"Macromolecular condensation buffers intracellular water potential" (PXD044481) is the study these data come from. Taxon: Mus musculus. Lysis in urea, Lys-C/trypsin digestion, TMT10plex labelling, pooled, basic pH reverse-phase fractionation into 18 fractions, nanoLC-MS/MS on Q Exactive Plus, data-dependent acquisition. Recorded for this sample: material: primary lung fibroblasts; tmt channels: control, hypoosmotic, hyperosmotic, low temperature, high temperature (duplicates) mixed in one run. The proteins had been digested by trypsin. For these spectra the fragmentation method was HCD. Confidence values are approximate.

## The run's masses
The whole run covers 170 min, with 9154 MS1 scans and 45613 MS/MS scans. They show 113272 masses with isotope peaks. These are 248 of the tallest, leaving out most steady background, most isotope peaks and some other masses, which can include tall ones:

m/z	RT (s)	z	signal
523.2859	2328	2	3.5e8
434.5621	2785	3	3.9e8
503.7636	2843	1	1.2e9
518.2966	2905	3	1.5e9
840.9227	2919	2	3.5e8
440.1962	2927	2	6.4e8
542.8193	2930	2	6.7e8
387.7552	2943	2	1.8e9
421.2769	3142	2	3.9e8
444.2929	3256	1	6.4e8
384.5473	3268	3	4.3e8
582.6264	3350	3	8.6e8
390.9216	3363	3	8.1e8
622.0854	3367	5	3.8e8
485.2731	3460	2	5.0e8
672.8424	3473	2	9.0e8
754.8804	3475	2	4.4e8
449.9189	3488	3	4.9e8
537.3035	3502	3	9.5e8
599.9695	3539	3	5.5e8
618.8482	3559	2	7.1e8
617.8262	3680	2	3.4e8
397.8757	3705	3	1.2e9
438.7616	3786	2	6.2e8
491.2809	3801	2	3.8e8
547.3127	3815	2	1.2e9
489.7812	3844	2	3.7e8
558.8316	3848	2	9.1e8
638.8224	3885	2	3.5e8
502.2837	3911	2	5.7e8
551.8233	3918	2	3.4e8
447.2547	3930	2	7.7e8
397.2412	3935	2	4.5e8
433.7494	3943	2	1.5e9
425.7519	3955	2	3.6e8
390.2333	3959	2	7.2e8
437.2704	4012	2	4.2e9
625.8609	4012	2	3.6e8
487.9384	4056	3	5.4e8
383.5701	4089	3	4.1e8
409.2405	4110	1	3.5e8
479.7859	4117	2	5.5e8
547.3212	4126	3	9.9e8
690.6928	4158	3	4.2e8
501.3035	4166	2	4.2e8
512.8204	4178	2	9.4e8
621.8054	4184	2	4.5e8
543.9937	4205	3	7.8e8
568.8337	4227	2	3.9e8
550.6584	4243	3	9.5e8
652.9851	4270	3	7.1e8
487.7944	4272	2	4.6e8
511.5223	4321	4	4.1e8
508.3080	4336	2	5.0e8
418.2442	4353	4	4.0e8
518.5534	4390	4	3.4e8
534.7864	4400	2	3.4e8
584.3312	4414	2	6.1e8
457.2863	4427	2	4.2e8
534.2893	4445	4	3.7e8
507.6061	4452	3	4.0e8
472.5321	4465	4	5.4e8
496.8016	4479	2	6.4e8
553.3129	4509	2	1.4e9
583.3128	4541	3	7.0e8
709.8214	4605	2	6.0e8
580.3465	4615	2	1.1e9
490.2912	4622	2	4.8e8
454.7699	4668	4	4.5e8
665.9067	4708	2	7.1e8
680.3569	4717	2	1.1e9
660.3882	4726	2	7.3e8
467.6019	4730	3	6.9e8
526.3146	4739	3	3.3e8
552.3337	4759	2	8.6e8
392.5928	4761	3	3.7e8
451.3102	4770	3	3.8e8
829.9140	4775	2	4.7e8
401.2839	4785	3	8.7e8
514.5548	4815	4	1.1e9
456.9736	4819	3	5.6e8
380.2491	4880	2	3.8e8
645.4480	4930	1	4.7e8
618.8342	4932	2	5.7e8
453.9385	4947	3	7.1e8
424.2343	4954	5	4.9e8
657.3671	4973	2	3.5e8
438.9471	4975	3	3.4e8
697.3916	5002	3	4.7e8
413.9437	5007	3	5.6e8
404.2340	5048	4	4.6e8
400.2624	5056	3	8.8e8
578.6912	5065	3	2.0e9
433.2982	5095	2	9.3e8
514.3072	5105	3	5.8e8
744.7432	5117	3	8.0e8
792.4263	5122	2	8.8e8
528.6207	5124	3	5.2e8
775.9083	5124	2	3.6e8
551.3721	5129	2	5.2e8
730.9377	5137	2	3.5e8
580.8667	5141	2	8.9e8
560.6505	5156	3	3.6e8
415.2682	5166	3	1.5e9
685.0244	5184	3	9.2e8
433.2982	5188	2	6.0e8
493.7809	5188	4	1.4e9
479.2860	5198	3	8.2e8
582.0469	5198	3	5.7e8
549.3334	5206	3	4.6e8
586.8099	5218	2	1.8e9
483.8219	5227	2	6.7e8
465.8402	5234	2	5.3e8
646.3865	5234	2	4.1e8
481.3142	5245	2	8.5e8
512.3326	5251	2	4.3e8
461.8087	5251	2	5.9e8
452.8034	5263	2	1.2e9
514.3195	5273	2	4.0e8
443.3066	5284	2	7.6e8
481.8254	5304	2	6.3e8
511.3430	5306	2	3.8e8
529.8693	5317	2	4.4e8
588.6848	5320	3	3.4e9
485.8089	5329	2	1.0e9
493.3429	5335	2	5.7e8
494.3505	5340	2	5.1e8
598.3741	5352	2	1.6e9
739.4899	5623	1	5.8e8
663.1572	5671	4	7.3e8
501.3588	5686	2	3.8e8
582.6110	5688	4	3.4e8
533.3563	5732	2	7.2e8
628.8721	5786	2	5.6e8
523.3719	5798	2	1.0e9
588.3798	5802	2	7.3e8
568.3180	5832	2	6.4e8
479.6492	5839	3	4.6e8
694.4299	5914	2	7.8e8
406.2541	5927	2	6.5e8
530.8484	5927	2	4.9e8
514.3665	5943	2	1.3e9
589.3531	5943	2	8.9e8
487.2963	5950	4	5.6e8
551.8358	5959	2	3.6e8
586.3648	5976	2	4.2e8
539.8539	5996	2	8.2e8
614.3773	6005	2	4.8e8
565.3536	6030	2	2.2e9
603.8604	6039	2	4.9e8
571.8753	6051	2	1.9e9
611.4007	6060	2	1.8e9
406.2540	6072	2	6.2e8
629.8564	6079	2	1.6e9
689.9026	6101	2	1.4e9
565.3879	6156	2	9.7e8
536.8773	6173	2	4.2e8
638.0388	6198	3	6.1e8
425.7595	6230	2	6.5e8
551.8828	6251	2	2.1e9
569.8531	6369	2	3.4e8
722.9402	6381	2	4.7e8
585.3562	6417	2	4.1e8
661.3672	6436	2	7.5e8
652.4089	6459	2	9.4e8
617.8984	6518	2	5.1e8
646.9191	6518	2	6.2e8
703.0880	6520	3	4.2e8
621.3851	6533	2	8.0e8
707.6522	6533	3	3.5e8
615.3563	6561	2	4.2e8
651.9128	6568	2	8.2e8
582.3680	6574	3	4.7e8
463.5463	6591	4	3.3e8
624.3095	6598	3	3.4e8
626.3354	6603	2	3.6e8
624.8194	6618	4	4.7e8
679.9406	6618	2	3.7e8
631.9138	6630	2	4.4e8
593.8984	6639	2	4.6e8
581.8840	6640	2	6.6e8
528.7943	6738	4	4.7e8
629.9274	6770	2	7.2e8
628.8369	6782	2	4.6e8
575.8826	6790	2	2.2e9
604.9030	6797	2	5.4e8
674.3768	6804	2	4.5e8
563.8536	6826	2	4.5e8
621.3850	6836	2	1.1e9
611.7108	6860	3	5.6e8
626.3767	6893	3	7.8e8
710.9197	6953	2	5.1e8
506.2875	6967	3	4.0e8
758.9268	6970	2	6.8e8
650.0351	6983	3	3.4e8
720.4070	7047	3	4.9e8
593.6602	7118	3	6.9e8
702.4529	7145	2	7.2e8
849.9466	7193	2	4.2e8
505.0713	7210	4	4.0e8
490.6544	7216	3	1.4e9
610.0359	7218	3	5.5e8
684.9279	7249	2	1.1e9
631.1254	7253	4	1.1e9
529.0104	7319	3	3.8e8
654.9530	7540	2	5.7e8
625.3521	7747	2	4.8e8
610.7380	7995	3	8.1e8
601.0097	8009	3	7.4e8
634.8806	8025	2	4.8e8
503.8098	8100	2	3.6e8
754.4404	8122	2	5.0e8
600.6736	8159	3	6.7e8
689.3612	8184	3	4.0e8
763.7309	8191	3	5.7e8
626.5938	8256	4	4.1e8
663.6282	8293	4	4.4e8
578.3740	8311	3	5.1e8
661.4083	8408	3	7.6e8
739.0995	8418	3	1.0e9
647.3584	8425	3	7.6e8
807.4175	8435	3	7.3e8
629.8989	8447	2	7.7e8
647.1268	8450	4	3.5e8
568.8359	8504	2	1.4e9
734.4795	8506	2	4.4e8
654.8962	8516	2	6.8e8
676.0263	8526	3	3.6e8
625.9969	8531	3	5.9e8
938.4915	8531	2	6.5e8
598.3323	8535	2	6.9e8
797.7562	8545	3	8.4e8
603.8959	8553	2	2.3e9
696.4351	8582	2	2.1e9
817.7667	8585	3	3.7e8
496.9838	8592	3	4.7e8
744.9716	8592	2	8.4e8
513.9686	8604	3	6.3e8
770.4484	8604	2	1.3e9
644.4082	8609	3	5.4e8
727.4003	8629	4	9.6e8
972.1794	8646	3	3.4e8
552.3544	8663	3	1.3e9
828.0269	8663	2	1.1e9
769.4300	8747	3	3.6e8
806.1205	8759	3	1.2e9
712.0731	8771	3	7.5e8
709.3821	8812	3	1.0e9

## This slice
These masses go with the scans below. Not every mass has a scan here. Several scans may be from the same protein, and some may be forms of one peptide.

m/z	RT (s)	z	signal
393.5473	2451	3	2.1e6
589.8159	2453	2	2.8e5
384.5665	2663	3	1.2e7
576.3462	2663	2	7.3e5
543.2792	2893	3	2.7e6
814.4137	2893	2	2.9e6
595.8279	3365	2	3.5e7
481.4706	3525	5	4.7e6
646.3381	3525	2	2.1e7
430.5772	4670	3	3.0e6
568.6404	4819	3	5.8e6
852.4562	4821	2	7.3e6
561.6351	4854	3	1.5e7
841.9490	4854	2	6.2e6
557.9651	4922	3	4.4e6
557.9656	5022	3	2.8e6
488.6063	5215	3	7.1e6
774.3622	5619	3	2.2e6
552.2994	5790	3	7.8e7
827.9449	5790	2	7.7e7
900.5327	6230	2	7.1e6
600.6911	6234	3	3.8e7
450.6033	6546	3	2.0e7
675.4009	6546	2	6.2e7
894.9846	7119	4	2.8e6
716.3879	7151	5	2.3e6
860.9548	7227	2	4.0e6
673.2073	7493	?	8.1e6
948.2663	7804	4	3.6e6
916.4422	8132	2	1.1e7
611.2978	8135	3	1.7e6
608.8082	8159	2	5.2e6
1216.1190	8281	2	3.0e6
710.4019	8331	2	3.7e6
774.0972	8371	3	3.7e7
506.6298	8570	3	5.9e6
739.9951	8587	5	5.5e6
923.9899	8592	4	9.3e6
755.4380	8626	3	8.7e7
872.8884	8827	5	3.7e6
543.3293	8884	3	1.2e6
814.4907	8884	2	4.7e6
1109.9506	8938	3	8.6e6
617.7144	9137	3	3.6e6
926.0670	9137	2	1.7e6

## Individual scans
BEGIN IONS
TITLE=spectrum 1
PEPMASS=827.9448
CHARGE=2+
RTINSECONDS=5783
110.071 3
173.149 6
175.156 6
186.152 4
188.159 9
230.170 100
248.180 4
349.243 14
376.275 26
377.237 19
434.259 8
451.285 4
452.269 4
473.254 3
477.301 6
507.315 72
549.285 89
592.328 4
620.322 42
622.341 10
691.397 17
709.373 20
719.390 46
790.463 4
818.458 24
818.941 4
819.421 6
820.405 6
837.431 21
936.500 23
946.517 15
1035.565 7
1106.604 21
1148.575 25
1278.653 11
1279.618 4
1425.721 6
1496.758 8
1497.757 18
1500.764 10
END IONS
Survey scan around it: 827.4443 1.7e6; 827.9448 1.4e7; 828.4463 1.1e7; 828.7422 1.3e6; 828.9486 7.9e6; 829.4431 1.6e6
Possible sequences: {"[+229.1629]-FGDAVVQSDMK[+229.1629]": "confident, 99%"}
Fragment annotation: 376.275 y1 | 507.315 y2 | 622.341 y3 | 709.373 y4 | 837.431 y5 | 936.500 y6 | 1035.565 y7 | 1106.604 y8 | 1278.653 y10 | 377.237 b1 | 434.259 b2 | 549.285 b3 | 620.322 b4 | 719.390 b5 | 818.458 b6 | 946.517 b7 | 1148.575 b9 | 1279.618 b10 | 820.405 y5-NH3 | 349.243 a1 | 592.328 a4 | 691.397 a5 | 790.463 a6 | 818.941 parent-H2O²⁺ | 230.170 tag ion

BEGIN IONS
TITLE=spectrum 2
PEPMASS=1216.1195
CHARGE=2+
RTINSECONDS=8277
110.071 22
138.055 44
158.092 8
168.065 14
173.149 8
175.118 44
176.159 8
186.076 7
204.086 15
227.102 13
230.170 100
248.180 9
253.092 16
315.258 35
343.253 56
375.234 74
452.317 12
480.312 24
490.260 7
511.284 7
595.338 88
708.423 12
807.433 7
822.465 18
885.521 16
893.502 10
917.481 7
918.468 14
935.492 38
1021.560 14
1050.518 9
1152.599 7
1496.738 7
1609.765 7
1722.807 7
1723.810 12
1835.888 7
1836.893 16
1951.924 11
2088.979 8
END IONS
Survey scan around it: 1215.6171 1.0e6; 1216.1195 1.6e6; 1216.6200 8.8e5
Possible sequences: {"[+229.1629]-LHDINAQMVEDQGFLDSLR at M+1": "confident, 99%"}
Fragment annotation: 175.118 y1 | 375.234 y3 | 490.260 y4 | 807.433 y7 | 935.492 y8 | 1050.518 y9 | 1722.807 y15 | 1835.888 y16 | 343.253 b1 | 480.312 b2 | 595.338 b3 | 708.423 b4 | 822.465 b5 | 893.502 b6 | 1021.560 b7 | 1152.599 b8 | 158.092 y1-NH3 | 917.481 y8-H2O | 315.258 a1 | 452.317 a2 | 253.092 internal-HD | 110.071 immonium H | 230.170 tag ion | 1723.810 y15 M+1 | 1836.893 y16 M+1

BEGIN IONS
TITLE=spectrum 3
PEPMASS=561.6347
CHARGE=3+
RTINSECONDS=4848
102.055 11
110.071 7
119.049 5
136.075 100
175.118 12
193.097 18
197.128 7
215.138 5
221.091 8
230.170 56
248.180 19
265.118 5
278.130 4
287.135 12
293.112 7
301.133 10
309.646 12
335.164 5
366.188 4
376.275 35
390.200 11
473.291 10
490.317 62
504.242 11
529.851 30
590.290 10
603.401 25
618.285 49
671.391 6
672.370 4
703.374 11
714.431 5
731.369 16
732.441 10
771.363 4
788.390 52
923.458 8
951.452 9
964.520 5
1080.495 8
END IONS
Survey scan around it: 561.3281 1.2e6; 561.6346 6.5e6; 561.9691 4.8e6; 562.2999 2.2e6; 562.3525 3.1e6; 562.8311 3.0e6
Possible sequences: {"[+229.1629]-C[+57.0215]NNLGYEINK[+229.1629]": "confident, 99%"}
Fragment annotation: 376.275 y1 | 490.317 y2 | 603.401 y3 | 732.441 y4 | 390.200 b1 | 504.242 b2 | 618.285 b3 | 731.369 b4 | 788.390 b5 | 951.452 b6 | 1080.495 b7 | 473.291 y2-NH3 | 714.431 y4-H2O | 771.363 b5-NH3 | 590.290 a3 | 703.374 a4 | 923.458 a6 | 193.097 internal-GY-CO | 221.091 internal-GY | 265.118 internal-YE-CO | 293.112 internal-YE | 102.055 immonium E | 136.075 immonium Y | 230.170 tag ion

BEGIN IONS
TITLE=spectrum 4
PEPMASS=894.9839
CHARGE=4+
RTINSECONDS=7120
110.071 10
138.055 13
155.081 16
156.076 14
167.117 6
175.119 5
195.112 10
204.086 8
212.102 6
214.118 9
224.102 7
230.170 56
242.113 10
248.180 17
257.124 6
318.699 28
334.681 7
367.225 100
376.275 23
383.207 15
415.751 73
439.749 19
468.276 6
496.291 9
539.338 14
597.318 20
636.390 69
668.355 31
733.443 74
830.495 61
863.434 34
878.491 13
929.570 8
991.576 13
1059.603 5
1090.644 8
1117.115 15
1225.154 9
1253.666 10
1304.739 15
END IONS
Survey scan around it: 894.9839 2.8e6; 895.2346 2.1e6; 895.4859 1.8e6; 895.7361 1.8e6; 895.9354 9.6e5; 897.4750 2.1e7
Possible sequences: {"[+229.1629]-HTEAPLLVVDK[+229.1629]PVMEDSEGPGSPPPYK[+229.1629]": "confident, 99%"}
Fragment annotation: 376.275 y1 | 539.338 y2 | 636.390 y3 | 318.699 y3²⁺ | 733.443 y4 | 830.495 y5 | 415.751 y5²⁺ | 367.225 b1 | 468.276 b2 | 597.318 b3 | 668.355 b4 | 334.681 b4²⁺ | 383.207 b5²⁺ | 878.491 b6 | 439.749 b6²⁺ | 991.576 b7 | 496.291 b7²⁺ | 1090.644 b8 | 1304.739 b10 | 929.570 b13²⁺ | 1059.603 b15²⁺ | 1117.115 b16²⁺ | 1225.154 b18²⁺ | 1253.666 b19²⁺ | 155.081 internal-GP | 167.117 internal-PP-CO | 195.112 internal-PP | 212.102 internal-GPG | 224.102 internal-PGS-H2O | 242.113 internal-PGS | 110.071 immonium H | 230.170 tag ion

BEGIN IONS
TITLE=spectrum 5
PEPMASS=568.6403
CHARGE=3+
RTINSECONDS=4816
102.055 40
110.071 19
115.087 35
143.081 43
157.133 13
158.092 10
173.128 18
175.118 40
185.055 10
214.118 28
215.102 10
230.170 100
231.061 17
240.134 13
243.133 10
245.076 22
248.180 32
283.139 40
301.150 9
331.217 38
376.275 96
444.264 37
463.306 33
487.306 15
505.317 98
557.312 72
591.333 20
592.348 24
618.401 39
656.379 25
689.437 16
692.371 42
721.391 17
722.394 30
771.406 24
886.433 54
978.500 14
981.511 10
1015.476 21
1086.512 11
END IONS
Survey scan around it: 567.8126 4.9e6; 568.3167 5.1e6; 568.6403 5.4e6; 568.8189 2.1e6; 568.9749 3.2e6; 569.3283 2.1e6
Possible sequences: {"[+229.1629]-TPEVDDEALEK[+229.1629]": "confident, 99%"}
Fragment annotation: 376.275 y1 | 505.317 y2 | 618.401 y3 | 689.437 y4 | 331.217 b1 | 557.312 b3 | 656.379 b4 | 771.406 b5 | 886.433 b6 | 1015.476 b7 | 1086.512 b8 | 487.306 y2-H2O | 215.102 internal-VD | 231.061 internal-DD | 243.133 internal-LE | 245.076 internal-DE | 102.055 immonium E | 230.170 tag ion

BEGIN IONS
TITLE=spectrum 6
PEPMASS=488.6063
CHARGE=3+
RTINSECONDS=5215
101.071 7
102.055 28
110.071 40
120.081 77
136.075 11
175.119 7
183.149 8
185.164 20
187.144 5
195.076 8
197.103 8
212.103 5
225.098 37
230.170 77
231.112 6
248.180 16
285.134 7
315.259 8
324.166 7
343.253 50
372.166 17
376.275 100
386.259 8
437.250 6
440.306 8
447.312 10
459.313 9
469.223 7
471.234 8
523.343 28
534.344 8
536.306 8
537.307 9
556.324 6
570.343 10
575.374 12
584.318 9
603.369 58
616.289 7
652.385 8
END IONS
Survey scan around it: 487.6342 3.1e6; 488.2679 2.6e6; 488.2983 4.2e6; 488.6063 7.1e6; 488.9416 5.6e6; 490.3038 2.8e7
Possible sequences: {"LVSHFVEEFK[+229.1629]": "confident, 99%"}
Fragment annotation: 376.275 y1 | 523.343 y2 | 652.385 y3 | 437.250 b4 | 584.318 b5 | 471.234 b8²⁺ | 185.164 a2 | 556.324 a5 | 324.166 internal-VSH | 372.166 internal-SHF | 102.055 immonium E | 110.071 immonium H | 120.081 immonium F | 230.170 tag ion

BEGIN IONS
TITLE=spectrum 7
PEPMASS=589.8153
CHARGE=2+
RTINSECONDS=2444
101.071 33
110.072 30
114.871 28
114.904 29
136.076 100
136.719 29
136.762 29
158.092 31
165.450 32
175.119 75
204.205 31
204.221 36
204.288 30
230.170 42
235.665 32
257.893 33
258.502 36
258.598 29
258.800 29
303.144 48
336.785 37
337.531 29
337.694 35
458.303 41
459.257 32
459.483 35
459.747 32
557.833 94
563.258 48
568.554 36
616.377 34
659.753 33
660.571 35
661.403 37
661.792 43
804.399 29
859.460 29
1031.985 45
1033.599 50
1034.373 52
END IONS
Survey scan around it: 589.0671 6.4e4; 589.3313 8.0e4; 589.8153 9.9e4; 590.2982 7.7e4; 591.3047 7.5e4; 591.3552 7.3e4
Possible sequences: {"YRQDLQLSR": "confident, 99%"}
Fragment annotation: 175.119 y1 | 616.377 y5 | 859.460 y7 | 563.258 b4 | 804.399 b6 | 158.092 y1-NH3 | 303.144 b2-NH3 | 101.071 immonium Q | 136.076 immonium Y

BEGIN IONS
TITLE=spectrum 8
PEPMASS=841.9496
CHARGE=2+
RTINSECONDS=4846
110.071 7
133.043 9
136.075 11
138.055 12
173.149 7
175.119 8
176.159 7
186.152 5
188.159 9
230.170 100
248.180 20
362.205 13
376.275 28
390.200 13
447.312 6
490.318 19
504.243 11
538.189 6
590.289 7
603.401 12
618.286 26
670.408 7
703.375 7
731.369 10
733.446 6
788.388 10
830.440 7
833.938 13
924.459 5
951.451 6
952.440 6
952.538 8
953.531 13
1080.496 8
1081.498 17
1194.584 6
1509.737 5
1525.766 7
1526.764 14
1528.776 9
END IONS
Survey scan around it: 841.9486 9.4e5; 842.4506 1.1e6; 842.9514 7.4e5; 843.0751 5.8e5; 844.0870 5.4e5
Same neutral mass as scan 3, in a different charge state and at about the same time. Shared peaks include that scan's b3, b4, b5, b6, b7, y1, y2 and y3.
Possible sequences: {"[+229.1629]-C[+57.0215]NNLGYEINK[+229.1629]": "confident, 99%"}
Fragment annotation: 376.275 y1 | 490.318 y2 | 603.401 y3 | 390.200 b1 | 504.243 b2 | 618.286 b3 | 731.369 b4 | 788.388 b5 | 951.451 b6 | 1080.496 b7 | 362.205 a1 | 590.289 a3 | 703.375 a4 | 133.043 immonium C(cam) | 136.075 immonium Y | 230.170 tag ion

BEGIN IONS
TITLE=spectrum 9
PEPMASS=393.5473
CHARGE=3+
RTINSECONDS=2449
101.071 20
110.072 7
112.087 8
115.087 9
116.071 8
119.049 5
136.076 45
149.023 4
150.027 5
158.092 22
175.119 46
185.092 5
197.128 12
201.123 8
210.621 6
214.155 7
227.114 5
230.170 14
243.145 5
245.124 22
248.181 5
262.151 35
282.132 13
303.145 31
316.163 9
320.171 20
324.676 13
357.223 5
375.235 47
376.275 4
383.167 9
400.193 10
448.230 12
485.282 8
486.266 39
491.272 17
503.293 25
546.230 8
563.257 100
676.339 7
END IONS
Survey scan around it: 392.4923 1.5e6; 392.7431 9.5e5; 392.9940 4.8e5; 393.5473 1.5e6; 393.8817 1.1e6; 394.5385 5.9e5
Possible sequences: {"YRQDLQLSR": "confident, 99%"}
Fragment annotation: 175.119 y1 | 262.151 y2 | 375.235 y3 | 503.293 y4 | 320.171 b2 | 448.230 b3 | 563.257 b4 | 282.132 b4²⁺ | 676.339 b5 | 158.092 y1-NH3 | 245.124 y2-NH3 | 357.223 y3-H2O | 485.282 y4-H2O | 486.266 y4-NH3 | 243.145 y4-H2O²⁺ | 303.145 b2-NH3 | 546.230 b4-NH3 | 201.123 internal-LS | 400.193 internal-RQD | 101.071 immonium Q | 112.087 immonium R-NH3 | 136.076 immonium Y

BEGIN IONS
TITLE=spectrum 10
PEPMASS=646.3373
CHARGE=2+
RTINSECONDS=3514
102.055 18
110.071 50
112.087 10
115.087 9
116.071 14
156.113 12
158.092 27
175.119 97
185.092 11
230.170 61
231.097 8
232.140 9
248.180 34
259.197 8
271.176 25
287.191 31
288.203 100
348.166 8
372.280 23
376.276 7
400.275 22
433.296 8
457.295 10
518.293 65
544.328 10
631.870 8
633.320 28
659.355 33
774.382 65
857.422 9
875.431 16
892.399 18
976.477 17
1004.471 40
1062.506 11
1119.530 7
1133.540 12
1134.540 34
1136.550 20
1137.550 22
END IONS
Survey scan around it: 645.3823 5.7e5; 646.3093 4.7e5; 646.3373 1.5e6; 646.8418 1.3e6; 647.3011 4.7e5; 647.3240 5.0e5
Possible sequences: {"[+229.1629]-GIGSDDTELR": "confident, 99%"}
Fragment annotation: 175.119 y1 | 288.203 y2 | 518.293 y4 | 633.320 y5 | 892.399 y8 | 287.191 b1 | 400.275 b2 | 457.295 b3 | 544.328 b4 | 659.355 b5 | 774.382 b6 | 875.431 b7 | 1004.471 b8 | 158.092 y1-NH3 | 271.176 y2-NH3 | 857.422 b7-H2O | 259.197 a1 | 372.280 a2 | 976.477 a8 | 231.097 internal-TE | 102.055 immonium E | 112.087 immonium R-NH3 | 230.170 tag ion

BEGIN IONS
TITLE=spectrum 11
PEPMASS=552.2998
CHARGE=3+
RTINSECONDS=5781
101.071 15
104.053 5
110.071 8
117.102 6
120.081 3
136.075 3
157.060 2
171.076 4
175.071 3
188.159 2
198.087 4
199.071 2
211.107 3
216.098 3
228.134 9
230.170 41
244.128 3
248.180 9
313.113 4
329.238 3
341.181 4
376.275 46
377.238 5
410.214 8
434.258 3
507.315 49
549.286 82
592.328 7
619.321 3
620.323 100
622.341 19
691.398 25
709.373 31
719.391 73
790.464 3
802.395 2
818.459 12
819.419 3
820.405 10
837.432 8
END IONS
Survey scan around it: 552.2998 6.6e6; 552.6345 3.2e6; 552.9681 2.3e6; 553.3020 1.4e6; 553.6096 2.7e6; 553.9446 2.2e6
The same neutral mass as scan 1, in a different charge state and at about the same time. Recurring here: scan 1's b4, b5, b6, y1, y2, y3, y4 and y5.
Possible sequences: {"[+229.1629]-FGDAVVQSDMK[+229.1629]": "confident, 99%"}
Fragment annotation: 376.275 y1 | 507.315 y2 | 622.341 y3 | 709.373 y4 | 837.432 y5 | 377.238 b1 | 434.258 b2 | 549.286 b3 | 620.323 b4 | 719.391 b5 | 818.459 b6 | 819.419 y5-H2O | 820.405 y5-NH3 | 410.214 y5-H2O²⁺ | 592.328 a4 | 691.398 a5 | 790.464 a6 | 198.087 internal-QS-H2O | 216.098 internal-QS | 228.134 internal-VQ | 101.071 immonium Q | 104.053 immonium M | 120.081 immonium F | 230.170 tag ion

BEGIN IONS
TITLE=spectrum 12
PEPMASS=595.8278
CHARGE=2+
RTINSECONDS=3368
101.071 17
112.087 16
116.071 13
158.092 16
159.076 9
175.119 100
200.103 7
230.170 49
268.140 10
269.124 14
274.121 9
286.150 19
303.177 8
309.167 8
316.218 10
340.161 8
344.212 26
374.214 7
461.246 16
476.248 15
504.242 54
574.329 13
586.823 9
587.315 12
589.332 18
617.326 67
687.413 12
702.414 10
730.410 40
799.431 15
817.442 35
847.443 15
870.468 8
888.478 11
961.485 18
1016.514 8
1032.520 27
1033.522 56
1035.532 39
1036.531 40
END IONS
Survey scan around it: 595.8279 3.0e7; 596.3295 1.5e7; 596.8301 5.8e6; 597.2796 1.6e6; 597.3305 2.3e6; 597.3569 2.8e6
Possible sequences: {"[+229.1629]-NC[+57.0215]LISAQR": "confident, 99%"}
Fragment annotation: 175.119 y1 | 303.177 y2 | 374.214 y3 | 461.246 y4 | 574.329 y5 | 687.413 y6 | 847.443 y7 | 344.212 b1 | 504.242 b2 | 617.326 b3 | 730.410 b4 | 817.442 b5 | 888.478 b6 | 158.092 y1-NH3 | 286.150 y2-NH3 | 799.431 b5-H2O | 870.468 b6-H2O | 316.218 a1 | 476.248 a2 | 589.332 a3 | 702.414 a4 | 586.823 parent-H2O²⁺ | 587.315 parent-NH3²⁺ | 159.076 internal-SA | 200.103 internal-AQ | 274.121 internal-C[+57.0215]L | 101.071 immonium Q | 112.087 immonium R-NH3 | 230.170 tag ion

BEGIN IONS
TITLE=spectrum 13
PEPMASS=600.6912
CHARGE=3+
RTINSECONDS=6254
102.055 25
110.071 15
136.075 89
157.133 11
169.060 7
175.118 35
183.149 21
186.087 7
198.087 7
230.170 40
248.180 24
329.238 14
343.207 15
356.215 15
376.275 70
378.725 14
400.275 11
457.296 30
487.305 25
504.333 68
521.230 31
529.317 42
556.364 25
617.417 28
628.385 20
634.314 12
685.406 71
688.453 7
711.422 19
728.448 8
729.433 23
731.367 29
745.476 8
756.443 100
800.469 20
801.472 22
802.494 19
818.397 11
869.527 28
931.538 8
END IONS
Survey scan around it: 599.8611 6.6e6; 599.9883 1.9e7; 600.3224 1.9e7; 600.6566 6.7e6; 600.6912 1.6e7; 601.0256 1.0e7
Possible sequences: {"[+229.1629]-VQVEAIEGGALQK[+229.1629]": "confident, 99%"}
Fragment annotation: 376.275 y1 | 504.333 y2 | 617.417 y3 | 688.453 y4 | 745.476 y5 | 802.494 y6 | 931.538 y7 | 329.238 b1 | 457.296 b2 | 556.364 b3 | 685.406 b4 | 756.443 b5 | 869.527 b6 | 487.305 y2-NH3 | 728.448 y5-NH3 | 186.087 internal-GGA | 102.055 immonium E | 230.170 tag ion

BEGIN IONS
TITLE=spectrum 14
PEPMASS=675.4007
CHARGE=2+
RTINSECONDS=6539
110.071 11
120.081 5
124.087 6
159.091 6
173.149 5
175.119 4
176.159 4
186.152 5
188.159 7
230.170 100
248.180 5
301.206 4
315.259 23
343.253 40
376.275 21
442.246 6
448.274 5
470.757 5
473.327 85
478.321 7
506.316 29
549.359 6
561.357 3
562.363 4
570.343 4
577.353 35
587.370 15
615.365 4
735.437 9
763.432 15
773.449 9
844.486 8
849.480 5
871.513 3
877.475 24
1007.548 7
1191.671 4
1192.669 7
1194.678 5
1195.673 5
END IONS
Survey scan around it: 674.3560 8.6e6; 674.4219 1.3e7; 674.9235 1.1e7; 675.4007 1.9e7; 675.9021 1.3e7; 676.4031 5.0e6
Possible sequences: {"[+229.1629]-LYAWNPK[+229.1629]": "confident, 99%"}
Fragment annotation: 376.275 y1 | 473.327 y2 | 587.370 y3 | 773.449 y4 | 844.486 y5 | 1007.548 y6 | 343.253 b1 | 506.316 b2 | 577.353 b3 | 763.432 b4 | 877.475 b5 | 570.343 y3-NH3 | 315.259 a1 | 478.321 a2 | 549.359 a3 | 735.437 a4 | 849.480 a5 | 159.091 immonium W | 230.170 tag ion

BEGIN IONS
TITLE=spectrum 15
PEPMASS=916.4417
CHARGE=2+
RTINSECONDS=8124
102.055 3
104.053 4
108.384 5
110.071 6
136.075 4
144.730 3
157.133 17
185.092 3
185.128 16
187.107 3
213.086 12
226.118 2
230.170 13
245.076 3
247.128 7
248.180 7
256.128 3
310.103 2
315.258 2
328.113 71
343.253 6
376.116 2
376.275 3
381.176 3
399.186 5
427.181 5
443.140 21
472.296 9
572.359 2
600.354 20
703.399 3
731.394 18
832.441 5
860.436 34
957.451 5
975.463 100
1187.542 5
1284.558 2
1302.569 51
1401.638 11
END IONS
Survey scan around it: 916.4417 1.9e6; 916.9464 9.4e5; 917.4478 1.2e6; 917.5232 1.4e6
Possible sequences: {"[+229.1629]-LEQMEDPDDVIALD": "confident, 99%"}
Fragment annotation: 247.128 y2 | 343.253 b1 | 472.296 b2 | 600.354 b3 | 731.394 b4 | 860.436 b5 | 975.463 b6 | 1187.542 b8 | 1302.569 b9 | 1401.638 b10 | 957.451 b6-H2O | 1284.558 b9-H2O | 315.258 a1 | 572.359 a3 | 703.399 a4 | 832.441 a5 | 157.133 internal-IA-CO | 185.092 internal-DP-CO | 185.128 internal-IA | 213.086 internal-DP | 245.076 internal-ED | 328.113 internal-DPD | 376.116 internal-MED | 427.181 internal-PDDV | 443.140 internal-DPDD | 102.055 immonium E | 104.053 immonium M | 230.170 tag ion

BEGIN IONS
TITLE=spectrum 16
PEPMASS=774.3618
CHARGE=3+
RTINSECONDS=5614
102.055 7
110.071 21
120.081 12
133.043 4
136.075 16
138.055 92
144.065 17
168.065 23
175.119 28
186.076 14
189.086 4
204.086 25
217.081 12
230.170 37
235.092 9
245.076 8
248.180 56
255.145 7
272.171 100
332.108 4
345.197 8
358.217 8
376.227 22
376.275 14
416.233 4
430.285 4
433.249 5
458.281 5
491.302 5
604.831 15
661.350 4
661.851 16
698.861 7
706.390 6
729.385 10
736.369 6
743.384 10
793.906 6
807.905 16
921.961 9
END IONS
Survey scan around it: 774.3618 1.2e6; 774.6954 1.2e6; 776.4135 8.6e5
Possible sequences: {"[+229.1629]-DIYDK[+229.1629]DNYELDEDTD": "confident, 99%"}
Fragment annotation: 235.092 y2 | 345.197 b1 | 458.281 b2 | 736.369 b4 | 604.831 b6²⁺ | 661.851 b7²⁺ | 743.384 b8²⁺ | 807.905 b9²⁺ | 921.961 b11²⁺ | 217.081 y2-H2O | 332.108 y3-H2O | 430.285 a2 | 102.055 immonium E | 136.075 immonium Y | 230.170 tag ion

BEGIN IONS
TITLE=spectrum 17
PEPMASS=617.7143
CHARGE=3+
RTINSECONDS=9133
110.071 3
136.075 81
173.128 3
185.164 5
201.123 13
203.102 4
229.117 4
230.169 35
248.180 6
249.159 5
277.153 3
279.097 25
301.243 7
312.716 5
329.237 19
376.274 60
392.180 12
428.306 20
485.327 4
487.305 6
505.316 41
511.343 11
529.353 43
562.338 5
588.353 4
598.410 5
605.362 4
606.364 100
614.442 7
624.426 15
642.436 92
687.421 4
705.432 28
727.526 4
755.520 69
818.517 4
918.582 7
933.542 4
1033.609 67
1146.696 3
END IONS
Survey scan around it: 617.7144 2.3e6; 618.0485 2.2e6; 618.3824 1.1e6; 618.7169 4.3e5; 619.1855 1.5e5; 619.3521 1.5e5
Possible sequences: {"[+229.1629]-VVTLLYDLVTEK[+229.1629]": "confident, 99%"}
Fragment annotation: 376.274 y1 | 505.316 y2 | 606.364 y3 | 705.432 y4 | 818.517 y5 | 933.542 y6 | 329.237 b1 | 428.306 b2 | 529.353 b3 | 642.436 b4 | 755.520 b5 | 918.582 b6 | 1033.609 b7 | 1146.696 b8 | 487.305 y2-H2O | 588.353 y3-H2O | 687.421 y4-H2O | 511.343 b3-H2O | 624.426 b4-H2O | 301.243 a1 | 614.442 a4 | 727.526 a5 | 173.128 internal-VT-CO | 201.123 internal-VT | 229.117 internal-DL | 249.159 internal-LY-CO | 277.153 internal-LY | 279.097 internal-YD | 392.180 internal-LYD | 136.075 immonium Y | 230.169 tag ion

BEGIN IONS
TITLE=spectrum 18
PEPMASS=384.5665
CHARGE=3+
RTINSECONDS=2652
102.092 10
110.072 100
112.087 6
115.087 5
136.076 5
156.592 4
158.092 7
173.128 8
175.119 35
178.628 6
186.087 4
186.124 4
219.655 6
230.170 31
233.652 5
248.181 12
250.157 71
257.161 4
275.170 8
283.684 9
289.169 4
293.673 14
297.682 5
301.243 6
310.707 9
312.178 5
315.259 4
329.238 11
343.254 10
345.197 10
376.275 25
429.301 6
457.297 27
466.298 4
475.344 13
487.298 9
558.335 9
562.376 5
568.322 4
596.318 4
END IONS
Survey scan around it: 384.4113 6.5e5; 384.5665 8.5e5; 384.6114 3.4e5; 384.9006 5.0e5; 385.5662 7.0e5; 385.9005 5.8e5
Possible sequences: {"[+229.1629]-LNHANVVR": "confident, 99%"}
Fragment annotation: 175.119 y1 | 487.298 y4 | 558.335 y5 | 343.254 b1 | 457.297 b2 | 297.682 b3²⁺ | 158.092 y1-NH3 | 257.161 y2-NH3 | 289.169 b3-NH3²⁺ | 315.259 a1 | 429.301 a2 | 186.087 internal-AN | 110.072 immonium H | 112.087 immonium R-NH3 | 230.170 tag ion

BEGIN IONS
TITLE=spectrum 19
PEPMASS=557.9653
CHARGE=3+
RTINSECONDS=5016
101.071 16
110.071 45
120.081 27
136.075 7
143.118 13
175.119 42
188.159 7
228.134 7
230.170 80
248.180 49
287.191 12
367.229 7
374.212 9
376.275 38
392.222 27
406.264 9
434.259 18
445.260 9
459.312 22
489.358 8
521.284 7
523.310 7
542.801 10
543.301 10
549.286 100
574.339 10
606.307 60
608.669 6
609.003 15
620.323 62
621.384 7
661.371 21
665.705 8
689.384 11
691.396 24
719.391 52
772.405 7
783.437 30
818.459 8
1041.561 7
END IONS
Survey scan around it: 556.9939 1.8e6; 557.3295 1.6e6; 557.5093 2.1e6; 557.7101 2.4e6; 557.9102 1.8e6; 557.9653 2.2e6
Possible sequences: {"[+229.1629]-FGDAVVQSDM[+15.9949]K[+229.1629] at M+1": "confident, 99%"}
Fragment annotation: 376.275 y1 | 523.310 y2 | 434.259 b2 | 549.286 b3 | 620.323 b4 | 719.391 b5 | 818.459 b6 | 459.312 y2-CH4SO | 574.339 y3-CH4SO | 661.371 y4-CH4SO | 406.264 a2 | 691.396 a5 | 101.071 immonium Q | 120.081 immonium F | 230.170 tag ion

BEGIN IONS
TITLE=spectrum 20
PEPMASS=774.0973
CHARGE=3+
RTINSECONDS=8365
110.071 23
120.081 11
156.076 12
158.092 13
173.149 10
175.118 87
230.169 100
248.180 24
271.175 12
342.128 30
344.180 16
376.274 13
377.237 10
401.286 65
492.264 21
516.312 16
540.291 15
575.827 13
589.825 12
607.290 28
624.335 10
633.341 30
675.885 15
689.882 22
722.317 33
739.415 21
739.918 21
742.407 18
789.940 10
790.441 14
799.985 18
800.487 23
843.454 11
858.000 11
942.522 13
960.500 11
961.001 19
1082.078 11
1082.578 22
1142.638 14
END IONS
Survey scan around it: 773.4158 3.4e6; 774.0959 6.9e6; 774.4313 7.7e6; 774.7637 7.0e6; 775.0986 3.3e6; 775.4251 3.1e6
Possible sequences: {"[+229.1629]-FDDDK[+229.1629]VSIVTPEDILR": "confident, 99%"}
Fragment annotation: 175.118 y1 | 401.286 y3 | 516.312 y4 | 742.407 y6 | 843.454 y7 | 942.522 y8 | 1142.638 y10 | 799.985 y12²⁺ | 377.237 b1 | 492.264 b2 | 607.290 b3 | 722.317 b4 | 540.291 b5²⁺ | 589.825 b6²⁺ | 633.341 b7²⁺ | 689.882 b8²⁺ | 739.415 b9²⁺ | 789.940 b10²⁺ | 960.500 b13²⁺ | 158.092 y1-NH3 | 271.175 y2-NH3 | 624.335 b7-H2O²⁺ | 342.128 internal-PED | 120.081 immonium F | 230.169 tag ion | 739.918 b9²⁺ M+1 | 790.441 b10²⁺ M+1 | 800.487 y12²⁺ M+1 | 961.001 b13²⁺ M+1

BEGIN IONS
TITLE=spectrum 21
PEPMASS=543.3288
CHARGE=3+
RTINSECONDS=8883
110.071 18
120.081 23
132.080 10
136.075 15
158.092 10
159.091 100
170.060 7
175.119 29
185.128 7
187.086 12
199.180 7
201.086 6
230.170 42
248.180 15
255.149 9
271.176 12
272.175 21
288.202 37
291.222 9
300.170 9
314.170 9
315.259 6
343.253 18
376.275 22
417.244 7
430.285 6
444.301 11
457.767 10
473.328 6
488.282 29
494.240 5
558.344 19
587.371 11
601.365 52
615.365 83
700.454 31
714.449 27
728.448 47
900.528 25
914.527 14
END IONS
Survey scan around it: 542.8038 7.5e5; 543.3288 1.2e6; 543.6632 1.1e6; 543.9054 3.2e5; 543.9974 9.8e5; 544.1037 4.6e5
Possible sequences: {"[+229.1629]-LTNGIWILAELR": "confident, 99%"}
Fragment annotation: 175.119 y1 | 288.202 y2 | 417.244 y3 | 488.282 y4 | 601.365 y5 | 714.449 y6 | 900.528 y7 | 343.253 b1 | 444.301 b2 | 558.344 b3 | 615.365 b4 | 728.448 b5 | 914.527 b6 | 158.092 y1-NH3 | 271.176 y2-NH3 | 315.259 a1 | 587.371 a4 | 700.454 a5 | 185.128 internal-LA | 201.086 internal-AE | 272.175 internal-IW-CO | 300.170 internal-IW | 314.170 internal-LAE | 159.091 immonium W | 230.170 tag ion

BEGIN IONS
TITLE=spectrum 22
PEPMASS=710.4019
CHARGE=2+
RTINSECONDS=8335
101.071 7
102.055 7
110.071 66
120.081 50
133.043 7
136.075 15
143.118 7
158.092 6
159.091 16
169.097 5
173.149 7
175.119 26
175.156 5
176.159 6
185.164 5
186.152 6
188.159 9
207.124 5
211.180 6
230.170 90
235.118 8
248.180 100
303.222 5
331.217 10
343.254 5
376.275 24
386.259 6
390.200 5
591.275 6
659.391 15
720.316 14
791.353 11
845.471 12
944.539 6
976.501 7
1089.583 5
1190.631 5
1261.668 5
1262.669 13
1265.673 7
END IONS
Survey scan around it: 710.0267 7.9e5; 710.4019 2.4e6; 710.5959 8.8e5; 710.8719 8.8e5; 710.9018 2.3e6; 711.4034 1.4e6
Possible sequences: {"[+229.1629]-TLSQWVMGIR": "confident, 99%"}
Fragment annotation: 175.119 y1 | 976.501 y8 | 1089.583 y9 | 331.217 b1 | 659.391 b4 | 845.471 b5 | 944.539 b6 | 158.092 y1-NH3 | 303.222 a1 | 101.071 immonium Q | 159.091 immonium W | 230.170 tag ion

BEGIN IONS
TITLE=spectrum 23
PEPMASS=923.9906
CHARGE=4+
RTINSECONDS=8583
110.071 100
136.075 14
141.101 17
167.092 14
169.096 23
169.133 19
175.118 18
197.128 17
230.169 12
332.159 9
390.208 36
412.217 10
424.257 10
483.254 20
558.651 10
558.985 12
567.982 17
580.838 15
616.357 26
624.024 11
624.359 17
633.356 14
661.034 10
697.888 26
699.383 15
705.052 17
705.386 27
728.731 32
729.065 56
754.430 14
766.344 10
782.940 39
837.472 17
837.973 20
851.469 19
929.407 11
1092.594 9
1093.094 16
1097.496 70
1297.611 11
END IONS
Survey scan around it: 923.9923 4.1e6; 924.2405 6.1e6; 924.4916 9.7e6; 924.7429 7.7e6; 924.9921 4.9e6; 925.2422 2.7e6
Possible sequences: {"[+229.1629]-MK[+229.1629]EIAEAYLGHPVTNAVITVPAYFNDSQR": "confident, 99%"}
Fragment annotation: 175.118 y1 | 390.208 y3 | 766.344 y6 | 929.407 y7 | 1097.496 y9 | 1297.611 y11 | 424.257 b3²⁺ | 580.838 b6²⁺ | 616.357 b7²⁺ | 697.888 b8²⁺ | 754.430 b9²⁺ | 782.940 b10²⁺ | 851.469 b11²⁺ | 567.982 b11³⁺ | 633.356 b13³⁺ | 705.052 b15³⁺ | 1092.594 b16²⁺ | 728.731 b16³⁺ | 141.101 internal-PA-CO | 169.096 internal-PA | 169.133 internal-PV-CO | 197.128 internal-PV | 332.159 internal-PAY | 412.217 internal-PVTN | 483.254 internal-PVTNA | 110.071 immonium H | 136.075 immonium Y | 230.169 tag ion | 705.386 b15³⁺ M+1 | 729.065 b16³⁺ M+1 | 1093.094 b16²⁺ M+1

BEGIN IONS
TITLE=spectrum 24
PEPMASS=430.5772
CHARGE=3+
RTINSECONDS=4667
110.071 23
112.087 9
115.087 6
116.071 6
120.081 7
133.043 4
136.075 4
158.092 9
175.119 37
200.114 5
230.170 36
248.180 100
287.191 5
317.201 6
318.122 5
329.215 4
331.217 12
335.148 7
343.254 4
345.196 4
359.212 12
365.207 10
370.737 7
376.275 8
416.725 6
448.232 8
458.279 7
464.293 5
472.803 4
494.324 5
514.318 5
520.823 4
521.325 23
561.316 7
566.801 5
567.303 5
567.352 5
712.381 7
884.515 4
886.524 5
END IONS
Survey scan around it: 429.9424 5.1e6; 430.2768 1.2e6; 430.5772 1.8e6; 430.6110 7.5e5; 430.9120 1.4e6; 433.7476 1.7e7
Possible sequences: {"[+229.1629]-IDRDLLC[+57.0215]R": "confident, 99%"}
Fragment annotation: 175.119 y1 | 335.148 y2 | 448.232 y3 | 561.316 y4 | 416.725 y6²⁺ | 343.254 b1 | 458.279 b2 | 365.207 b4²⁺ | 158.092 y1-NH3 | 318.122 y2-NH3 | 712.381 b4-NH3 | 112.087 immonium R-NH3 | 133.043 immonium C(cam) | 230.170 tag ion

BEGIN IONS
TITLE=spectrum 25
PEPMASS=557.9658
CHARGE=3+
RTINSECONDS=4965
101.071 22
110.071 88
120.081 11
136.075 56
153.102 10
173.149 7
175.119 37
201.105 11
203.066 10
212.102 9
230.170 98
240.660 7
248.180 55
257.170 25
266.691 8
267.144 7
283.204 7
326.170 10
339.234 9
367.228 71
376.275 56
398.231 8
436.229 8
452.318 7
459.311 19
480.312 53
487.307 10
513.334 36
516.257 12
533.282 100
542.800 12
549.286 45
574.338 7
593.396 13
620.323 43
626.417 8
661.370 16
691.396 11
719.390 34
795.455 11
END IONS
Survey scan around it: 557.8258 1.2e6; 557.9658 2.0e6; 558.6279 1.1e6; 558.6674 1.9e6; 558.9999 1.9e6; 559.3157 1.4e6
Possible sequences: {"[+229.1629]-FGDAVVQSDM[+15.9949]K[+229.1629] at M+1": "tentative, 50%", "none of these": "tentative, 50%"}
Fragment annotation: 376.275 y1 | 549.286 b3 | 620.323 b4 | 719.390 b5 | 459.311 y2-CH4SO | 574.338 y3-CH4SO | 661.370 y4-CH4SO | 691.396 a5 | 101.071 immonium Q | 120.081 immonium F | 230.170 tag ion

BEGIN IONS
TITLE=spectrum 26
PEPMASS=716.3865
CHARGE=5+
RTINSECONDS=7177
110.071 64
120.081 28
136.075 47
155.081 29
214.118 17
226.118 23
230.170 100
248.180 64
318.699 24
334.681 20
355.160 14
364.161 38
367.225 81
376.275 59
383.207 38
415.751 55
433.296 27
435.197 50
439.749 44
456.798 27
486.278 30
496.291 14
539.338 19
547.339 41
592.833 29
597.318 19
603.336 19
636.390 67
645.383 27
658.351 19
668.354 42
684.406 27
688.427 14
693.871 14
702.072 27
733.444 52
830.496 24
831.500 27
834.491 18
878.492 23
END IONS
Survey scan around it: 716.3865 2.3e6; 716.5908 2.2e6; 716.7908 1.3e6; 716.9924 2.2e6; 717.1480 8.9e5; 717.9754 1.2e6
Possible sequences: {"[+229.1629]-HTEAPLLVVDK[+229.1629]PVMEDSEGPGSPPPYK[+229.1629] at M+1": "fairly confident, 90%"}
Fragment annotation: 376.275 y1 | 539.338 y2 | 636.390 y3 | 318.699 y3²⁺ | 733.444 y4 | 830.496 y5 | 415.751 y5²⁺ | 367.225 b1 | 597.318 b3 | 668.354 b4 | 334.681 b4²⁺ | 383.207 b5²⁺ | 878.492 b6 | 439.749 b6²⁺ | 496.291 b7²⁺ | 831.500 b11²⁺ | 155.081 internal-GP | 110.071 immonium H | 136.075 immonium Y | 230.170 tag ion

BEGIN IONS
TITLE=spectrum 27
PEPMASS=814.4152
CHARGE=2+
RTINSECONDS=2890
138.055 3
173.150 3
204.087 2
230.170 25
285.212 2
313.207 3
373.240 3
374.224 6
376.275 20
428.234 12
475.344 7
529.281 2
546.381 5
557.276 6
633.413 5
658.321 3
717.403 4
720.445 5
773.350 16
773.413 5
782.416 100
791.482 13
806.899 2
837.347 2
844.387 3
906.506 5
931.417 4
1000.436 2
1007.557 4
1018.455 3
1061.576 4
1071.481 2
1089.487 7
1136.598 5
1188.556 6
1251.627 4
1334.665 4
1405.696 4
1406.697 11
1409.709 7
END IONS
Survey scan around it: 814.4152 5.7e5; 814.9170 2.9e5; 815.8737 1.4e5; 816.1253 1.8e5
Possible sequences: {"[+229.1629]-M[+15.9949]DETDASSAVK[+229.1629]": "confident, 99%"}
Fragment annotation: 376.275 y1 | 475.344 y2 | 546.381 y3 | 633.413 y4 | 720.445 y5 | 791.482 y6 | 906.506 y7 | 1007.557 y8 | 1136.598 y9 | 1251.627 y10 | 837.347 b5 | 428.234 b2-CH4SO | 557.276 b3-CH4SO | 658.321 b4-CH4SO | 773.350 b5-CH4SO | 844.387 b6-CH4SO | 931.417 b7-CH4SO | 1018.455 b8-CH4SO | 1089.487 b9-CH4SO | 1188.556 b10-CH4SO | 782.416 parent-CH4SO²⁺ | 230.170 tag ion

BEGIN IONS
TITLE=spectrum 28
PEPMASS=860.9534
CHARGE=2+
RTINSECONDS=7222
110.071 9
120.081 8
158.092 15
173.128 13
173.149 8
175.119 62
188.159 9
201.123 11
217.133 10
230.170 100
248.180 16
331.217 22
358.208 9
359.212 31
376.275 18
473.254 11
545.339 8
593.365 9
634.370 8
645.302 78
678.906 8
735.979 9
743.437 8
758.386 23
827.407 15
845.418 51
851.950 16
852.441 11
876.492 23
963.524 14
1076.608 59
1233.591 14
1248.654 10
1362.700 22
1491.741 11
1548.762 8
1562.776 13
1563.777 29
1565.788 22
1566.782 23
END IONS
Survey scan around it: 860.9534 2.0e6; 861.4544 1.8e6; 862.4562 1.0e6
Possible sequences: {"[+229.1629]-ENGDLSPFSGISLR": "confident, 99%"}
Fragment annotation: 175.119 y1 | 545.339 y5 | 876.492 y8 | 963.524 y9 | 1076.608 y10 | 1248.654 y12 | 1362.700 y13 | 359.212 b1 | 473.254 b2 | 645.302 b4 | 758.386 b5 | 845.418 b6 | 1233.591 b10 | 158.092 y1-NH3 | 358.208 y3-NH3 | 827.407 b6-H2O | 331.217 a1 | 851.950 parent-H2O²⁺ | 852.441 parent-NH3²⁺ | 173.128 internal-LS-CO | 201.123 internal-LS | 120.081 immonium F | 230.170 tag ion

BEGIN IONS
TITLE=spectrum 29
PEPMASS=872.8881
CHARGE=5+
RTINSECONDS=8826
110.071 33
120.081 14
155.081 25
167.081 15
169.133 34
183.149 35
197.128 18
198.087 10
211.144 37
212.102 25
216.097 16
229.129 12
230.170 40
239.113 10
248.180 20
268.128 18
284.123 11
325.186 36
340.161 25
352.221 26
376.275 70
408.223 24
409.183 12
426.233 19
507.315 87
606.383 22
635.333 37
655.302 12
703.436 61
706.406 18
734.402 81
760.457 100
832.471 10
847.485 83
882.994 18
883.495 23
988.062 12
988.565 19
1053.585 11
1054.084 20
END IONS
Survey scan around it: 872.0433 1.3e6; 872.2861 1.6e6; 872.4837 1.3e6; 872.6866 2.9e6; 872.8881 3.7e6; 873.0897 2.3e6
Possible sequences: {"[+229.1629]-NSFGVIPSTPLAIHTPLMPNQSIDVSLPLNTLGPVMK[+229.1629] at M+3": "fairly confident, 85%", "none of these": "doubtful, 15%"}
Fragment annotation: 376.275 y1 | 507.315 y2 | 606.383 y3 | 703.436 y4 | 352.221 y4²⁺ | 760.457 y5 | 635.333 b4 | 734.402 b5 | 847.485 b6 | 832.471 b14²⁺ | 882.994 b15²⁺ | 988.062 b17²⁺ | 1053.585 b18²⁺ | 706.406 a5 | 155.081 internal-GP | 169.133 internal-PV-CO | 183.149 internal-IP-CO | 197.128 internal-PV | 198.087 internal-QS-H2O | 211.144 internal-IP | 212.102 internal-PN | 216.097 internal-QS | 239.113 internal-HT | 325.186 internal-PLN | 340.161 internal-PNQ | 426.233 internal-PLNT | 655.302 internal-PNQSID | 110.071 immonium H | 120.081 immonium F | 230.170 tag ion | 883.495 b15²⁺ M+1 | 988.565 b17²⁺ M+1 | 1054.084 b18²⁺ M+1

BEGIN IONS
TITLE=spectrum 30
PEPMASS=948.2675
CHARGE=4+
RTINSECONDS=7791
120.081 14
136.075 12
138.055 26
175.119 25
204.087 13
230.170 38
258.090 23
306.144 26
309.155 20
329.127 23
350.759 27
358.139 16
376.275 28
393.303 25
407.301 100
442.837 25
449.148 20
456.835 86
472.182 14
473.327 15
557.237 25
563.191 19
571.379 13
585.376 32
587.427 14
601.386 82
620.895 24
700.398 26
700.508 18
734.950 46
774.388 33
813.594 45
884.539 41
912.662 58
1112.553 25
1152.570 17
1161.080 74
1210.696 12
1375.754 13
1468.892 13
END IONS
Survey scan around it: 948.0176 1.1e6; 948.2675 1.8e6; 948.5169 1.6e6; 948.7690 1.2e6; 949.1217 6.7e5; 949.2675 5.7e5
Possible sequences: {"[+229.1629]-K[+229.1629]LLVPC[+57.0215]ALDPPNTNC[+57.0215]YVC[+57.0215]ASK[+229.1629]PEVTVR at M+1": "fairly confident, 90%"}
Fragment annotation: 175.119 y1 | 700.398 y6 | 1375.754 y10 | 1112.553 y17²⁺ | 1161.080 y18²⁺ | 774.388 y18³⁺ | 587.427 b1 | 700.508 b2 | 350.759 b2²⁺ | 813.594 b3 | 407.301 b3²⁺ | 912.662 b4 | 456.835 b4²⁺ | 585.376 b6²⁺ | 620.895 b7²⁺ | 1468.892 b9 | 734.950 b9²⁺ | 1152.570 y18-NH3²⁺ | 258.090 internal-PC[+57.0215] | 309.155 internal-PPN | 329.127 internal-PC[+57.0215]A | 557.237 internal-PC[+57.0215]ALD | 136.075 immonium Y | 230.170 tag ion

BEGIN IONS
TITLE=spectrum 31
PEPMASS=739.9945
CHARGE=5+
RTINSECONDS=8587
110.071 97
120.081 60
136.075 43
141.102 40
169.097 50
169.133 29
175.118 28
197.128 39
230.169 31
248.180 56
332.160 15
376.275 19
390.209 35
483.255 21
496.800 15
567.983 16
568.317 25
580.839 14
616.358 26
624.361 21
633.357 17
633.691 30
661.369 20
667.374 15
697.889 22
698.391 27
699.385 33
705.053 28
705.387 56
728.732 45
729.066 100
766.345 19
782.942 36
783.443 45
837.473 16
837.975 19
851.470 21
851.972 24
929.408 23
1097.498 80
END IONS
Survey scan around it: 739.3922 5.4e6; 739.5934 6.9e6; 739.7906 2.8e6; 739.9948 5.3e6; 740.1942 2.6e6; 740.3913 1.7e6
Possible sequences: {"[+229.1629]-MK[+229.1629]EIAEAYLGHPVTNAVITVPAYFNDSQR at M+3": "leaning, 65%", "[+229.1629]-MK[+229.1629]EIAEAYLGHPVTN[+0.9840]AVITVPAYFNDSQR at M+2": "doubtful, 25%"}
Fragment annotation, assuming the first: 175.118 y1 | 390.209 y3 | 766.345 y6 | 929.408 y7 | 1097.498 y9 | 580.839 b6²⁺ | 616.358 b7²⁺ | 697.889 b8²⁺ | 782.942 b10²⁺ | 851.470 b11²⁺ | 567.983 b11³⁺ | 633.357 b13³⁺ | 705.053 b15³⁺ | 728.732 b16³⁺ | 141.102 internal-PA-CO | 169.097 internal-PA | 169.133 internal-PV-CO | 197.128 internal-PV | 332.160 internal-PAY | 483.255 internal-PVTNA | 110.071 immonium H | 120.081 immonium F | 136.075 immonium Y | 230.169 tag ion | 568.317 b11³⁺ M+1 | 633.691 b13³⁺ M+1 | 698.391 b8²⁺ M+1 | 705.387 b15³⁺ M+1 | 729.066 b16³⁺ M+1 | 783.443 b10²⁺ M+1 | 851.972 b11²⁺ M+1

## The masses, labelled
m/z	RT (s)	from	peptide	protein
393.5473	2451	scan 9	YRQDLQLSR	Sil1
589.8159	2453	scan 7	YRQDLQLSR	Sil1
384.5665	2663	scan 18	[+229.1629]-LNHANVVR	Ptk7
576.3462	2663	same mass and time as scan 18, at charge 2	[+229.1629]-LNHANVVR	Ptk7
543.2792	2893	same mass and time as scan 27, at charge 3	[+229.1629]-M[+15.9949]DETDASSAVK[+229.1629]	Tardbp
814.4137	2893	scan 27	[+229.1629]-M[+15.9949]DETDASSAVK[+229.1629]	Tardbp
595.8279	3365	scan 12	[+229.1629]-NC[+57.0215]LISAQR	Ptk7
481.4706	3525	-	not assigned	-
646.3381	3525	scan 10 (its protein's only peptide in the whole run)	[+229.1629]-GIGSDDTELR	Cux1 (rests on one peptide)
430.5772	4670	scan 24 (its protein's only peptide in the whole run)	[+229.1629]-IDRDLLC[+57.0215]R	Pcdh19 (rests on one peptide)
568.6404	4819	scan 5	[+229.1629]-TPEVDDEALEK[+229.1629]	LGB of Bos taurus, a contaminant
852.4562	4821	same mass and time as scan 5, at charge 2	[+229.1629]-TPEVDDEALEK[+229.1629]	LGB of Bos taurus, a contaminant
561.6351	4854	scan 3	[+229.1629]-C[+57.0215]NNLGYEINK[+229.1629]	Lpl
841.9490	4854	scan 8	[+229.1629]-C[+57.0215]NNLGYEINK[+229.1629]	Lpl
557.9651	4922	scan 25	[+229.1629]-FGDAVVQSDM[+15.9949]K[+229.1629] at M+1 (uncertain)	Hspa1a (or a close relative), if the peptide is right
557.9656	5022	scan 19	[+229.1629]-FGDAVVQSDM[+15.9949]K[+229.1629] at M+1	Hspa1a (or a close relative)
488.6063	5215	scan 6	LVSHFVEEFK[+229.1629]	Hspa1a (or a close relative)
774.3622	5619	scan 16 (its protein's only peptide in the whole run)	[+229.1629]-DIYDK[+229.1629]DNYELDEDTD	Zmym2 (rests on one peptide)
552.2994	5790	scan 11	[+229.1629]-FGDAVVQSDMK[+229.1629]	Hspa1a (or a close relative)
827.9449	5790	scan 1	[+229.1629]-FGDAVVQSDMK[+229.1629]	Hspa1a (or a close relative)
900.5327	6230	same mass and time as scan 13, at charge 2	[+229.1629]-VQVEAIEGGALQK[+229.1629]	Sil1
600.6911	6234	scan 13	[+229.1629]-VQVEAIEGGALQK[+229.1629]	Sil1
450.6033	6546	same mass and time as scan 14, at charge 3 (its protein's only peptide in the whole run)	[+229.1629]-LYAWNPK[+229.1629]	Aco1 (rests on one peptide)
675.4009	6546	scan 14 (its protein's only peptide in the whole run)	[+229.1629]-LYAWNPK[+229.1629]	Aco1 (rests on one peptide)
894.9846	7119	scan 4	[+229.1629]-HTEAPLLVVDK[+229.1629]PVMEDSEGPGSPPPYK[+229.1629]	Ptk7
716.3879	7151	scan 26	[+229.1629]-HTEAPLLVVDK[+229.1629]PVMEDSEGPGSPPPYK[+229.1629] at M+1	Ptk7
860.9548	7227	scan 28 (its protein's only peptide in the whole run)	[+229.1629]-ENGDLSPFSGISLR	Plcg1 (rests on one peptide)
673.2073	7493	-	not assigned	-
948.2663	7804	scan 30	[+229.1629]-K[+229.1629]LLVPC[+57.0215]ALDPPNTNC[+57.0215]YVC[+57.0215]ASK[+229.1629]PEVTVR at M+1	Uba2
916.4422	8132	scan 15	[+229.1629]-LEQMEDPDDVIALD	Uba2
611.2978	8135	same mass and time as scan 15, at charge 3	[+229.1629]-LEQMEDPDDVIALD	Uba2
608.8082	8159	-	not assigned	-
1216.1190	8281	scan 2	[+229.1629]-LHDINAQMVEDQGFLDSLR at M+1	Ap2b1
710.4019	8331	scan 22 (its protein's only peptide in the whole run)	[+229.1629]-TLSQWVMGIR	Apbb1ip (rests on one peptide)
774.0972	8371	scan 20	[+229.1629]-FDDDK[+229.1629]VSIVTPEDILR	Usp14
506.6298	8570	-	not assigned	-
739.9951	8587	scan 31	[+229.1629]-MK[+229.1629]EIAEAYLGHPVTNAVITVPAYFNDSQR at M+3 (uncertain)	Hspa1a (or a close relative)
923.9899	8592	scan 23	[+229.1629]-MK[+229.1629]EIAEAYLGHPVTNAVITVPAYFNDSQR	Hspa1a (or a close relative)
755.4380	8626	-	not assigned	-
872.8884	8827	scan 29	[+229.1629]-NSFGVIPSTPLAIHTPLMPNQSIDVSLPLNTLGPVMK[+229.1629] at M+3	Ap2b1
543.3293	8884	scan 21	[+229.1629]-LTNGIWILAELR	Ap2b1
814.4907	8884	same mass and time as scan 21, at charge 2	[+229.1629]-LTNGIWILAELR	Ap2b1
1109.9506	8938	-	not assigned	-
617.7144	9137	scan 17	[+229.1629]-VVTLLYDLVTEK[+229.1629]	Sil1
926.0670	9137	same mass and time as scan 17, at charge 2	[+229.1629]-VVTLLYDLVTEK[+229.1629]	Sil1

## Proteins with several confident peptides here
- Scans 1, 6, 11, 19, 23 and 31: 3 peptides of Heat shock 70 kDa protein 1A (Hspa1a, Q61696). These scans cover residues 78-88, 127-155 and 237-246 of its 641 residues. Each could also come from a close relative. Scan 25 may belong here too.
- Scans 2, 21 and 29: 3 peptides of AP-2 complex subunit beta (Ap2b1, Q9DBG3). These scans cover residues 148-166, 760-796 and 893-904 of its 937 residues.
- Scans 4, 12, 18 and 26: 3 peptides of Inactive tyrosine-protein kinase 7 (Ptk7, Q8BKG3). These scans cover residues 666-692, 845-852 and 927-934 of its 1062 residues.
- Scans 7, 9, 13 and 17: 3 peptides of Nucleotide exchange factor SIL1 (Sil1, Q9EPK6). These scans cover residues 264-276, 336-347 and 416-424 of its 465 residues.
- Scans 15 and 30: 2 peptides of SUMO-activating enzyme subunit 2 (Uba2, Q9Z1F9). These scans cover residues 425-451 and 625-638 of its 638 residues.